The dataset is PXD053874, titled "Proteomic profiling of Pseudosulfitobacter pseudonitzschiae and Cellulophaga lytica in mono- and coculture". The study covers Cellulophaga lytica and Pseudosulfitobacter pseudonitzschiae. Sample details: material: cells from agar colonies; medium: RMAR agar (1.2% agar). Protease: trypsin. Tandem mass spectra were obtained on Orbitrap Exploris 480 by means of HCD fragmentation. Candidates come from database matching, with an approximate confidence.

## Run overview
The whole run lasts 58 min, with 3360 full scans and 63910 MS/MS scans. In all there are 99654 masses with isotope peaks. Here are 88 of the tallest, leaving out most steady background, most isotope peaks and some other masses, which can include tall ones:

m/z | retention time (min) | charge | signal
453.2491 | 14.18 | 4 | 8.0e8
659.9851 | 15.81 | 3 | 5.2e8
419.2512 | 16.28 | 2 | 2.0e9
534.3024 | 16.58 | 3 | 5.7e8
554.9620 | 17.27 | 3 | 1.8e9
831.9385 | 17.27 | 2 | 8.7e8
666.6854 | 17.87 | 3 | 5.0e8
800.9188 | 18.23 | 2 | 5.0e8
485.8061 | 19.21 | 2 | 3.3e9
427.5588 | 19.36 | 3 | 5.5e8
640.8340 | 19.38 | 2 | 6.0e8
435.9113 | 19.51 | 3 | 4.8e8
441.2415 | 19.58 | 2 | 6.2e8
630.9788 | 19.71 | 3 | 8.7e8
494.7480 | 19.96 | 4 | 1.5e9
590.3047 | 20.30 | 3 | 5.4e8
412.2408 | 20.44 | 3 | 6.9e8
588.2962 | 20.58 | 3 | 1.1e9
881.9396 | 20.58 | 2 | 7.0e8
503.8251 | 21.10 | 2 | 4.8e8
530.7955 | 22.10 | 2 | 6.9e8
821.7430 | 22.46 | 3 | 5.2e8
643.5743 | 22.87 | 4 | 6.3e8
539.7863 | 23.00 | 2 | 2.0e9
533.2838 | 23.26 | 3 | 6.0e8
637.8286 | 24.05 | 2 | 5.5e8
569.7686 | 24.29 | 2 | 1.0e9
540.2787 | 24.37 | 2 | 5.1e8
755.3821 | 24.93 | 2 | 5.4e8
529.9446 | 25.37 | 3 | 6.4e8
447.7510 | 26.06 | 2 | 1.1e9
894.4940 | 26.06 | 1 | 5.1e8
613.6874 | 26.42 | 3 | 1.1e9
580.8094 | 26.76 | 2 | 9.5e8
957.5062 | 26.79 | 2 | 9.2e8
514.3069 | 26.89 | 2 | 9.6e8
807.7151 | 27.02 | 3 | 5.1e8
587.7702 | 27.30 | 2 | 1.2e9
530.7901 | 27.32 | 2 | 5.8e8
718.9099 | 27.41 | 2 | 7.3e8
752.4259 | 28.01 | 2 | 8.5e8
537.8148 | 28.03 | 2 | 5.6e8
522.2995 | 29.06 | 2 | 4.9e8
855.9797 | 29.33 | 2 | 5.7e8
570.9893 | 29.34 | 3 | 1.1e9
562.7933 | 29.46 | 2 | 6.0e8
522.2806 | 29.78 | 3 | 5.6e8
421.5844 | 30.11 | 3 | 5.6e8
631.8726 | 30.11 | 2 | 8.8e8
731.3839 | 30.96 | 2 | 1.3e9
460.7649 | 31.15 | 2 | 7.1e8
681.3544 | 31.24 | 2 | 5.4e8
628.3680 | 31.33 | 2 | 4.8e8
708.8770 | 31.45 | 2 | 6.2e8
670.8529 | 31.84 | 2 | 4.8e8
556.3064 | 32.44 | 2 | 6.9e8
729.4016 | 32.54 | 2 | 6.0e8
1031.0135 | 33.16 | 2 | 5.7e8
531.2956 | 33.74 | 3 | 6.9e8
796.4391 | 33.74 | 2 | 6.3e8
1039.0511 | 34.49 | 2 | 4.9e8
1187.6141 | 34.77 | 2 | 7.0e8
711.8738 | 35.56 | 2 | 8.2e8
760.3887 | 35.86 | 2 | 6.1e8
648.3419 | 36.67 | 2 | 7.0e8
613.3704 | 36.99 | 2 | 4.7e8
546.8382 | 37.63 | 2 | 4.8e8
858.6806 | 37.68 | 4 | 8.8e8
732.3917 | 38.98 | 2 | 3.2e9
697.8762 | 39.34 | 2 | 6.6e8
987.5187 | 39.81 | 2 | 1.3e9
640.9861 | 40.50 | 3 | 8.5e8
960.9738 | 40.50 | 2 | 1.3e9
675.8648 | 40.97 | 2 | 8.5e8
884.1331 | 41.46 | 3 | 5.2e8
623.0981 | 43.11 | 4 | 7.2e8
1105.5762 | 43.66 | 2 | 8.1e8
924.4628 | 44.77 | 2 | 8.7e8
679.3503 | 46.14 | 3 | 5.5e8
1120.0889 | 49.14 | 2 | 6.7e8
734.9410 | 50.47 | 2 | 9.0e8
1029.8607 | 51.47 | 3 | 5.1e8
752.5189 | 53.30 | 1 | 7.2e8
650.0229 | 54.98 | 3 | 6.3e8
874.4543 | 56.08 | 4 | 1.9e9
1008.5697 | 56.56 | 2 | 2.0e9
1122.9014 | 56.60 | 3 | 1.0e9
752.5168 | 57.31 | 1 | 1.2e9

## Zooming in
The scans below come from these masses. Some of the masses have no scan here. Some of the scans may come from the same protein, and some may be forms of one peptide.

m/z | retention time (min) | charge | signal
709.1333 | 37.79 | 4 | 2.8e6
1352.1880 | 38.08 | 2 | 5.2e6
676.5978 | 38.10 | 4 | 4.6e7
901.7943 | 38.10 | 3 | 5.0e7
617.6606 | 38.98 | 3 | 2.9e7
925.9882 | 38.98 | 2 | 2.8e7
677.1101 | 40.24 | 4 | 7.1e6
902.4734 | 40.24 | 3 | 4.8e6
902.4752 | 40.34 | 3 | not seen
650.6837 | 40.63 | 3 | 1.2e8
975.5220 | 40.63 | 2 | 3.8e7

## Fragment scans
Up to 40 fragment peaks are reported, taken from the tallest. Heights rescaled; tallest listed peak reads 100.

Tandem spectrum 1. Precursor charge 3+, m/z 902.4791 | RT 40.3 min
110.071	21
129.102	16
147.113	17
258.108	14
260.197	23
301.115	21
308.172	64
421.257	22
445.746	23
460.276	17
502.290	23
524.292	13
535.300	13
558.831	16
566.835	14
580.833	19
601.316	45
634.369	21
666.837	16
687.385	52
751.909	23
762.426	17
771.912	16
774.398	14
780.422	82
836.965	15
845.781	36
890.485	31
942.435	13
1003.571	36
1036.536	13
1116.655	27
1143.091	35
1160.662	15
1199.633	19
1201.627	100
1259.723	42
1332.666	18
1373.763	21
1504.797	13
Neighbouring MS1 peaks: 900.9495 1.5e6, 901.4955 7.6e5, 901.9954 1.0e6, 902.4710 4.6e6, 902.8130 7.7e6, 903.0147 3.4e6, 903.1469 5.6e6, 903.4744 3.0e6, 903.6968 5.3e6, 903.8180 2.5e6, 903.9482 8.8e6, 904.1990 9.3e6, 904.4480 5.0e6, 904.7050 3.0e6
What it could be:
  VAHINVQQLLQEMPAMKQADAELK [99%]
From: Outer membrane chaperone Skp (OmpH) (Celly_1948, F0RD69)
Assignments: 110.071 is immonium H; 129.102 is y1-H2O; 147.113 is y1; 258.108 is internal QE; 260.197 is y2; 308.172 is b3; 421.257 is b4; 445.746 is b8++; 460.276 is y4; 502.290 is b9++; 535.300 is b5; 558.831 is b10++; 601.316 is y11++; 634.369 is b6; 666.837 is y12++; 687.385 is b12++; 762.426 is b7; 774.398 is y7; 845.781 is y22+++; 890.485 is b8; 1003.571 is b9; 1036.536 is y18++; 1116.655 is b10; 1143.091 is y20++; 1199.633 is y21++; 1201.627 is y11; 1332.666 is y12; 1373.763 is b12; 1504.797 is b13

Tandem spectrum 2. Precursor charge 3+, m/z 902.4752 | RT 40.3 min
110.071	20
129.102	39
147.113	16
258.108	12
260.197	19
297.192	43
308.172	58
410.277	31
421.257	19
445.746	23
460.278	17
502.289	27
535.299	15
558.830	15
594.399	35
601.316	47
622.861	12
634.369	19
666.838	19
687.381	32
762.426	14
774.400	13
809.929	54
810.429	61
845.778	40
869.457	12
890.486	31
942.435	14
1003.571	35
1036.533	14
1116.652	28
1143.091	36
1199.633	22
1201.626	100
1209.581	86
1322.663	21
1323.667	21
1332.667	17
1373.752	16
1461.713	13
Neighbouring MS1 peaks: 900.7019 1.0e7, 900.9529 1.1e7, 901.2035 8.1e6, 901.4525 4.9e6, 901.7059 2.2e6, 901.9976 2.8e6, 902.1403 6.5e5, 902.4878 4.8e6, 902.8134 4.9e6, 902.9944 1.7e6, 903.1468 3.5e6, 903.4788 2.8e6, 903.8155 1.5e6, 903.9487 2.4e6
The same precursor as scan 1 and at about the same time. Recurring here: that scan's y11, y11++, y12, y12++, y18++, y20++, y21++ and y22+++.
What it could be:
  VAHINVQQLLQEMPAMKQADAELK [99%]
From: Outer membrane chaperone Skp (OmpH) (Celly_1948, F0RD69)
Assignments: 110.071 is immonium H; 129.102 is y1-H2O; 147.113 is y1; 258.108 is internal QE; 260.197 is y2; 308.172 is b3; 421.257 is b4; 445.746 is b8++; 460.278 is y4; 502.289 is b9++; 535.299 is b5; 558.830 is b10++; 601.316 is y11++; 622.861 is b11++; 634.369 is b6; 666.838 is y12++; 687.381 is b12++; 762.426 is b7; 774.400 is y7; 845.778 is y22+++; 869.457 is y23+++; 890.486 is b8; 1003.571 is b9; 1036.533 is y18++; 1116.652 is b10; 1143.091 is y20++; 1199.633 is y21++; 1201.626 is y11; 1332.667 is y12; 1373.752 is b12; 1461.713 is y13

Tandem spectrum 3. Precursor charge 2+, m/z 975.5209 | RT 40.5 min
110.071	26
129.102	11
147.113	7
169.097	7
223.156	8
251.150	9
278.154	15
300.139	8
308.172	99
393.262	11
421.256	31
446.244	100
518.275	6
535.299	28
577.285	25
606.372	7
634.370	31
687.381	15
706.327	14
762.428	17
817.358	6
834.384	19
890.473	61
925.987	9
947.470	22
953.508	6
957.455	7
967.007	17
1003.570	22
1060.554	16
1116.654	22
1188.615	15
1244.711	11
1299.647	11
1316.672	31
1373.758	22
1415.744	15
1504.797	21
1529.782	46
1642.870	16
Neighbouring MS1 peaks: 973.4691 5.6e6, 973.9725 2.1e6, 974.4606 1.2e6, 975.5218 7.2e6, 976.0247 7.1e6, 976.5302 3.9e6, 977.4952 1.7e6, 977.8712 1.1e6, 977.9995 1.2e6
Compared with scan 2, this peptide measures about 755.38 Da lighter. Shared peaks include scan 2's b5, b6, b7, b9, b10, b12, b12++ and y1. Moved by the same mass: that scan's y11 to 446.244 (y4 here), y12 to 577.285 (y5 here), y13 to 706.327 (y6 here).
What it could be:
  VAHINVQQLLQEMPAMK [99%]
From: Outer membrane chaperone Skp (OmpH) (Celly_1948, F0RD69)
Assignments: 110.071 is immonium H; 129.102 is y1-H2O; 147.113 is y1; 169.097 is internal PA; 223.156 is internal HI-CO; 251.150 is internal HI; 278.154 is y2; 300.139 is internal MPA; 308.172 is b3; 393.262 is a4; 421.256 is b4; 446.244 is y4; 518.275 is b5-NH3; 535.299 is b5; 577.285 is y5; 606.372 is a6; 634.370 is b6; 687.381 is b12++; 706.327 is y6; 762.428 is b7; 817.358 is y7-NH3; 834.384 is y7; 925.987 is y16++; 947.470 is y8; 967.007 is precursor-NH3++; 1003.570 is b9; 1060.554 is y9; 1116.654 is b10; 1188.615 is y10; 1244.711 is b11; 1299.647 is y11-NH3; 1316.672 is y11; 1373.758 is b12; 1415.744 is y12; 1504.797 is b13; 1529.782 is y13; 1642.870 is y14

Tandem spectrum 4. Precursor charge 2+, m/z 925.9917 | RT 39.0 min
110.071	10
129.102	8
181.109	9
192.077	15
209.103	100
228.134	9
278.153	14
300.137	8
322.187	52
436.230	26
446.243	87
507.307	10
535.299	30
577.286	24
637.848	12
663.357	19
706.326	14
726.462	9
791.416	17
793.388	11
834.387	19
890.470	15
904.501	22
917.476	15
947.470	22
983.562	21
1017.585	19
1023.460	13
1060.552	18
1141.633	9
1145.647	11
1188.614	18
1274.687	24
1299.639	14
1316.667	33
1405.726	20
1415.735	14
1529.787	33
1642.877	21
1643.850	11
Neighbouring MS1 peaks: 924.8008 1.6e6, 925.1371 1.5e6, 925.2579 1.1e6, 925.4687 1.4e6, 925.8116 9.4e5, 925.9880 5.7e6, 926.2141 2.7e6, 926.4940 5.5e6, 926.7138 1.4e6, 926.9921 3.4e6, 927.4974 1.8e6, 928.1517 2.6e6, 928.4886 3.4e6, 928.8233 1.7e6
Relative to scan 3, this peptide measures about 99.06 Da lighter. The peaks in common include scan 3's y7, y8, y9, y10, y11, y12, y13 and y14. Shifted by that mass: scan 3's b5 to 436.230 (b4 here), b6 to 535.299 (b5 here), b7 to 663.357 (b6 here), b9 to 904.501 (b8 here), b10 to 1017.585 (b9 here).
What it could be:
  AHINVQQLLQEMPAMK [90%]
From: Outer membrane chaperone Skp (OmpH) (Celly_1948, F0RD69)
Assignments: 110.071 is immonium H; 129.102 is y1-H2O; 181.109 is a2; 209.103 is b2; 228.134 is internal IN; 278.153 is y2; 300.137 is internal MPA; 322.187 is b3; 436.230 is b4; 446.243 is y4; 507.307 is a5; 535.299 is b5; 577.286 is y5; 637.848 is b11++; 663.357 is b6; 706.326 is y6; 791.416 is b7; 834.387 is y7; 890.470 is y15++; 904.501 is b8; 917.476 is precursor-NH3++; 947.470 is y8; 1017.585 is b9; 1060.552 is y9; 1145.647 is b10; 1188.614 is y10; 1274.687 is b11; 1299.639 is y11-NH3; 1316.667 is y11; 1405.726 is b12; 1415.735 is y12; 1529.787 is y13; 1642.877 is y14

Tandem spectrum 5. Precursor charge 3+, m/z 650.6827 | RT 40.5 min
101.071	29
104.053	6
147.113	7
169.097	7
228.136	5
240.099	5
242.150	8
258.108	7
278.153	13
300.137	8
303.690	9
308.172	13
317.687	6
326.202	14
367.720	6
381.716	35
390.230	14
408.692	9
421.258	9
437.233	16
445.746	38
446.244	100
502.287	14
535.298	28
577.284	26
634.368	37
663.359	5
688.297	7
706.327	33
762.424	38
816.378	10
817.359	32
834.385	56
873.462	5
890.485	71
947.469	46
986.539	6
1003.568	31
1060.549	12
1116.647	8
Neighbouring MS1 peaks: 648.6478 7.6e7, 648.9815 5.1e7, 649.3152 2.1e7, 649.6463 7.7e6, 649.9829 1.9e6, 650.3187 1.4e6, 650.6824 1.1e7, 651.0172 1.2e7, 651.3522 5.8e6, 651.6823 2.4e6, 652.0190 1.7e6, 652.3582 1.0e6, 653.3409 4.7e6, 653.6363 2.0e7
Same neutral mass as scan 3, at another charge and at about the same time. Recurring here: scan 3's y1, y2, y4, y5, y6, y7, y8 and y9.
What it could be:
  VAHINVQQLLQEMPAMK [99%]
From: Outer membrane chaperone Skp (OmpH) (Celly_1948, F0RD69)
Assignments: 101.071 is immonium Q; 104.053 is immonium M; 147.113 is y1; 169.097 is internal PA; 228.136 is internal IN; 240.099 is internal QE-H2O; 242.150 is internal QL; 258.108 is internal QE; 278.153 is y2; 300.137 is internal MPA; 308.172 is b3; 317.687 is b6++; 381.716 is b7++; 408.692 is y7-H2O++; 421.258 is b4; 437.233 is b8-NH3++; 445.746 is b8++; 446.244 is y4; 502.287 is b9++; 535.298 is b5; 577.284 is y5; 634.368 is b6; 706.327 is y6; 762.424 is b7; 816.378 is y7-H2O; 817.359 is y7-NH3; 834.385 is y7; 873.462 is b8-NH3; 890.485 is b8; 947.469 is y8; 986.539 is b9-NH3; 1003.568 is b9; 1060.549 is y9; 1116.647 is b10

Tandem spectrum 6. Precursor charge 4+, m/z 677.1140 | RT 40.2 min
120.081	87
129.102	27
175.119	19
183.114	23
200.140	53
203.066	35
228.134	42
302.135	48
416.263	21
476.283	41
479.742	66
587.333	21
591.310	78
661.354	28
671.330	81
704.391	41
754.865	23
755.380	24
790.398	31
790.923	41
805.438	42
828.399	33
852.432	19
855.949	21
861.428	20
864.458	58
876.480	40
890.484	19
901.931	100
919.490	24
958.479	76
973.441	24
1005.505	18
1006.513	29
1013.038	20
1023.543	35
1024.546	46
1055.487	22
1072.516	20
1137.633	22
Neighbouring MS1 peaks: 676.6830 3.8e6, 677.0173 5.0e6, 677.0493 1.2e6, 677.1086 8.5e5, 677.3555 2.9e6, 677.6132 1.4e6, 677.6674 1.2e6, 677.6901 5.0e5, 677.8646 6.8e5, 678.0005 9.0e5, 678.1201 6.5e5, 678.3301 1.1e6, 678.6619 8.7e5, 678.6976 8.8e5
What it could be:
  VAHINVQQLLQEMPAMKQADAELK [60%]
From: Outer membrane chaperone Skp (OmpH) (Celly_1948, F0RD69), if the peptide is right
Assignments: 129.102 is y1-H2O; 890.484 is b8
Probably co-isolated: SDVFAEDKLFATLDTTVR/3 at m/z 676.68, with 175.119 is y1; 203.066 is b2; 302.135 is b3; 476.283 is y4; 591.310 is y5; 704.391 is y6; 805.438 is y7; 876.480 is y8; 1023.543 is y9

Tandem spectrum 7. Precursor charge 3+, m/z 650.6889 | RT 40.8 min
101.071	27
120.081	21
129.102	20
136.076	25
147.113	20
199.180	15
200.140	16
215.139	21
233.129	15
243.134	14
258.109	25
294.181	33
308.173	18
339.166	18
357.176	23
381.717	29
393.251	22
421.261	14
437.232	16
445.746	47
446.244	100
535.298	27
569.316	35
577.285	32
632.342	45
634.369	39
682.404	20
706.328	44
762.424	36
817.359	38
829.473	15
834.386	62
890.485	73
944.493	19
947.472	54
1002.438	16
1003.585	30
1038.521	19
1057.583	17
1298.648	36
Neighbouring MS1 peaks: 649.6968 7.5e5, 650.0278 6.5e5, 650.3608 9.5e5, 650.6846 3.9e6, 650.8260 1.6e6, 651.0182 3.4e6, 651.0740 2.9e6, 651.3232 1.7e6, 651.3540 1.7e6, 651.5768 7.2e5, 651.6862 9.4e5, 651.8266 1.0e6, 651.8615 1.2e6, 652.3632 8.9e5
The same neutral mass as scan 3, at another charge and at about the same time. Recurring here: that scan's b6, b7, y1, y4, y5, y6, y7 and y8.
What it could be:
  VAHINVQQLLQEMPAMK [90%]
From: Outer membrane chaperone Skp (OmpH) (Celly_1948, F0RD69)
Assignments: 101.071 is immonium Q; 129.102 is y1-H2O; 147.113 is y1; 258.109 is internal QE; 308.173 is b3; 381.717 is b7++; 421.261 is b4; 437.232 is b8-NH3++; 445.746 is b8++; 446.244 is y4; 535.298 is b5; 577.285 is y5; 634.369 is b6; 706.328 is y6; 762.424 is b7; 817.359 is y7-NH3; 834.386 is y7; 890.485 is b8; 947.472 is y8
Probably co-isolated: ELLDFLGLSHR/2 at m/z 650.36, with 243.134 is b2; 569.316 is y5; 682.404 is y6; 829.473 is y7; 944.493 is y8; 1057.583 is y9

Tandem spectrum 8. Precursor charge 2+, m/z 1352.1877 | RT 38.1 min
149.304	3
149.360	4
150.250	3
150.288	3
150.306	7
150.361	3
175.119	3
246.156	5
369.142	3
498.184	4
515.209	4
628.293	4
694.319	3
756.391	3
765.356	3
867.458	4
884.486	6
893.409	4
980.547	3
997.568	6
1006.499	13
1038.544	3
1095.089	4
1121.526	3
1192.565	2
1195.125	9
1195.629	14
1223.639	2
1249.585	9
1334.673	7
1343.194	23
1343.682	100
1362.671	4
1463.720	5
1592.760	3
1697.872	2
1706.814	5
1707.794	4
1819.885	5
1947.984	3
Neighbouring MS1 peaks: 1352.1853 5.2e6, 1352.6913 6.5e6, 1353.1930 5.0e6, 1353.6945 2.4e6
What it could be:
  QADAELKKLNETLGADIQASMTEAR [99%]
From: Outer membrane chaperone Skp (OmpH) (Celly_1948, F0RD69)
Assignments: 175.119 is y1; 246.156 is y2; 369.142 is b4-NH3; 498.184 is b5-NH3; 515.209 is b5; 628.293 is b6; 694.319 is y6; 756.391 is b7; 765.356 is y7; 867.458 is b8-NH3; 884.486 is b8; 893.409 is y8; 980.547 is b9-NH3; 997.568 is b9; 1006.499 is y9; 1038.544 is y19++; 1095.089 is y20++; 1121.526 is y10; 1192.565 is y11; 1195.125 is y22++; 1195.629 is y22++ isotope; 1223.639 is b11-NH3; 1249.585 is y12; 1343.682 is precursor-NH3++; 1362.671 is y13; 1463.720 is y14; 1592.760 is y15; 1697.872 is b16; 1706.814 is y16; 1819.885 is y17; 1947.984 is y18

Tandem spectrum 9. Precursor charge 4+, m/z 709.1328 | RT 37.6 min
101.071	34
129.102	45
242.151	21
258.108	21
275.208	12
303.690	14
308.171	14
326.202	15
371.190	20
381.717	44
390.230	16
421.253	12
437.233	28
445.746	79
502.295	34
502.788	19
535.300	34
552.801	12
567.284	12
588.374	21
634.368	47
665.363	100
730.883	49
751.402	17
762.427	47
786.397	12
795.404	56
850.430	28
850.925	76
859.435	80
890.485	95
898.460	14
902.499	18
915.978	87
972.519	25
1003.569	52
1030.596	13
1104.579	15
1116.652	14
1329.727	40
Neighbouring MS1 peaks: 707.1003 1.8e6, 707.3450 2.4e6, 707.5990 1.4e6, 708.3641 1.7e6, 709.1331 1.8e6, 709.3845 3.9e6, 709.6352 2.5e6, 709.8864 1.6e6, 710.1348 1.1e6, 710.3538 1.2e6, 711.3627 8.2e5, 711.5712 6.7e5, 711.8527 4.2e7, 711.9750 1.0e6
Compared with scan 1, this peptide measures about 128.09 Da heavier. Shared peaks include scan 1's b4, b5, b6, b7, b8, b8++, b9 and b10. Shifted by that mass, divided by the ion's charge: scan 1's y1 to 275.208 (y2 here), y4 to 588.374 (y5 here), y7 to 902.499 (y8 here), y11 to 1329.727 (y12 here), y11++ to 665.363 (y12++ here).
What it could be:
  VAHINVQQLLQEMPAMKQADAELKK [99%]
From: Outer membrane chaperone Skp (OmpH) (Celly_1948, F0RD69)
Assignments: 101.071 is immonium Q; 129.102 is y1-H2O; 242.151 is internal QL; 258.108 is internal QE; 275.208 is y2; 308.171 is b3; 371.190 is internal LQE; 381.717 is b7++; 421.253 is b4; 437.233 is b8-NH3++; 445.746 is b8++; 535.300 is b5; 588.374 is y5; 634.368 is b6; 665.363 is y12++; 730.883 is y13++; 762.427 is b7; 786.397 is y14-H2O++; 795.404 is y14++; 850.430 is y15-H2O++; 850.925 is y15-NH3++; 859.435 is y15++; 890.485 is b8; 902.499 is y8; 915.978 is y16++; 972.519 is y17++; 1003.569 is b9; 1030.596 is y9; 1116.652 is b10; 1329.727 is y12

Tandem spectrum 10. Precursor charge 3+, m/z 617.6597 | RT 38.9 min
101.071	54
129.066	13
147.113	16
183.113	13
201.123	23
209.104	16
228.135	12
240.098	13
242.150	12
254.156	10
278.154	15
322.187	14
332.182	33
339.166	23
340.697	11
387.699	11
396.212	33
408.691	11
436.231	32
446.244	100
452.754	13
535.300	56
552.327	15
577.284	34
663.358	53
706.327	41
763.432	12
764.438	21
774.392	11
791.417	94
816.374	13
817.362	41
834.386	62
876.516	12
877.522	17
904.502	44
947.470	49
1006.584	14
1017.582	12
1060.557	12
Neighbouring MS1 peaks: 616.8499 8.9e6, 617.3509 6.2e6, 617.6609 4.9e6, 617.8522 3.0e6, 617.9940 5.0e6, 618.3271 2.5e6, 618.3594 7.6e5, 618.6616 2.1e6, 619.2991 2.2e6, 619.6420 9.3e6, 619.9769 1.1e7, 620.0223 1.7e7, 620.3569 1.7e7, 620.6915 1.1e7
Same neutral mass as scan 4, at another charge and at about the same time. The peaks in common include that scan's b9, y2, y4, y5, y6, y7, y8 and y9.
What it could be:
  AHINVQQLLQEMPAMK [99%]
From: Outer membrane chaperone Skp (OmpH) (Celly_1948, F0RD69)
Assignments: 101.071 is immonium Q; 147.113 is y1; 209.104 is b2; 228.135 is internal IN; 242.150 is internal QL; 278.154 is y2; 322.187 is b3; 332.182 is b6++; 387.699 is b7-NH3++; 396.212 is b7++; 408.691 is y7-H2O++; 436.231 is b4; 446.244 is y4; 452.754 is b8++; 535.300 is b5; 577.284 is y5; 663.358 is b6; 706.327 is y6; 774.392 is b7-NH3; 791.417 is b7; 816.374 is y7-H2O; 817.362 is y7-NH3; 834.386 is y7; 904.502 is b8; 947.470 is y8; 1017.582 is b9; 1060.557 is y9

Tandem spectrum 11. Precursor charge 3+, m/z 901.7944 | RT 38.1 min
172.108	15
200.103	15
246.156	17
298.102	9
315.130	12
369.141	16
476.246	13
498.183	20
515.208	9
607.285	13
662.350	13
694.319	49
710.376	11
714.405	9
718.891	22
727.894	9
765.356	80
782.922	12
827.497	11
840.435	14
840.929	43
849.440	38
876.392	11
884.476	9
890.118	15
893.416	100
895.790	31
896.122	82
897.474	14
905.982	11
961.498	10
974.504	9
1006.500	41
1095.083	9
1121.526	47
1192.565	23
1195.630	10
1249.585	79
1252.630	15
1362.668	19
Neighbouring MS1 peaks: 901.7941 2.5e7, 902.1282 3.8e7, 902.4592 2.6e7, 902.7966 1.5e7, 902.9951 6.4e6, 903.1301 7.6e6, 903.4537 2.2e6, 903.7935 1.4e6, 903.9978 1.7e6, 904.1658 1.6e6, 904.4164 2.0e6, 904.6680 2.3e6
The same neutral mass as scan 8, at another charge and at about the same time. Shared peaks include scan 8's y7, y8, y9, y10, y11, y12, y13 and y20++.
What it could be:
  QADAELKKLNETLGADIQASMTEAR [99%]
From: Outer membrane chaperone Skp (OmpH) (Celly_1948, F0RD69)
Assignments: 172.108 is a2; 200.103 is b2; 246.156 is y2; 298.102 is b3-NH3; 315.130 is b3; 369.141 is b4-NH3; 476.246 is y4; 498.183 is b5-NH3; 515.208 is b5; 607.285 is y5; 662.350 is b12-H2O++; 694.319 is y6; 718.891 is b13-H2O++; 727.894 is b13++; 765.356 is y7; 782.922 is b15-H2O++; 840.435 is b16-H2O++; 840.929 is b16-NH3++; 849.440 is b16++; 876.392 is y8-NH3; 884.476 is b8; 893.416 is y8; 895.790 is precursor-H2O+++; 896.122 is precursor-NH3+++; 897.474 is b17-NH3++; 905.982 is b17++; 961.498 is b18-NH3++; 1006.500 is y9; 1095.083 is y20++; 1121.526 is y10; 1192.565 is y11; 1249.585 is y12; 1252.630 is y23++; 1362.668 is y13

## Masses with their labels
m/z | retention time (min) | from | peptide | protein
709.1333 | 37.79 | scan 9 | VAHINVQQLLQEMPAMKQADAELKK | Outer membrane chaperone Skp (OmpH) (F0RD69)
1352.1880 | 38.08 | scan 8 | QADAELKKLNETLGADIQASMTEAR | Outer membrane chaperone Skp (OmpH) (F0RD69)
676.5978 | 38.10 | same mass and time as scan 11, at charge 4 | QADAELKKLNETLGADIQASMTEAR | Outer membrane chaperone Skp (OmpH) (F0RD69)
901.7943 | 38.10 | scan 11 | QADAELKKLNETLGADIQASMTEAR | Outer membrane chaperone Skp (OmpH) (F0RD69)
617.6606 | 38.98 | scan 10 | AHINVQQLLQEMPAMK | Outer membrane chaperone Skp (OmpH) (F0RD69)
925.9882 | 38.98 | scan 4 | AHINVQQLLQEMPAMK | Outer membrane chaperone Skp (OmpH) (F0RD69)
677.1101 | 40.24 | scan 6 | VAHINVQQLLQEMPAMKQADAELK (uncertain) | Outer membrane chaperone Skp (OmpH) (F0RD69), if the peptide is right
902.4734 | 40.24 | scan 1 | VAHINVQQLLQEMPAMKQADAELK | Outer membrane chaperone Skp (OmpH) (F0RD69)
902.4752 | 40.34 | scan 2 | VAHINVQQLLQEMPAMKQADAELK | Outer membrane chaperone Skp (OmpH) (F0RD69)
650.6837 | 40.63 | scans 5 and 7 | VAHINVQQLLQEMPAMK | Outer membrane chaperone Skp (OmpH) (F0RD69)
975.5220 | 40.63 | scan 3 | VAHINVQQLLQEMPAMK | Outer membrane chaperone Skp (OmpH) (F0RD69)

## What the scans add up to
- Scans 1, 2, 3, 4, 5, 7, 8, 9, 10 and 11: 5 peptides of Outer membrane chaperone Skp (OmpH) (Celly_1948, F0RD69). These scans cover residues 27-68 of its 169 residues. Scan 6 may belong here too.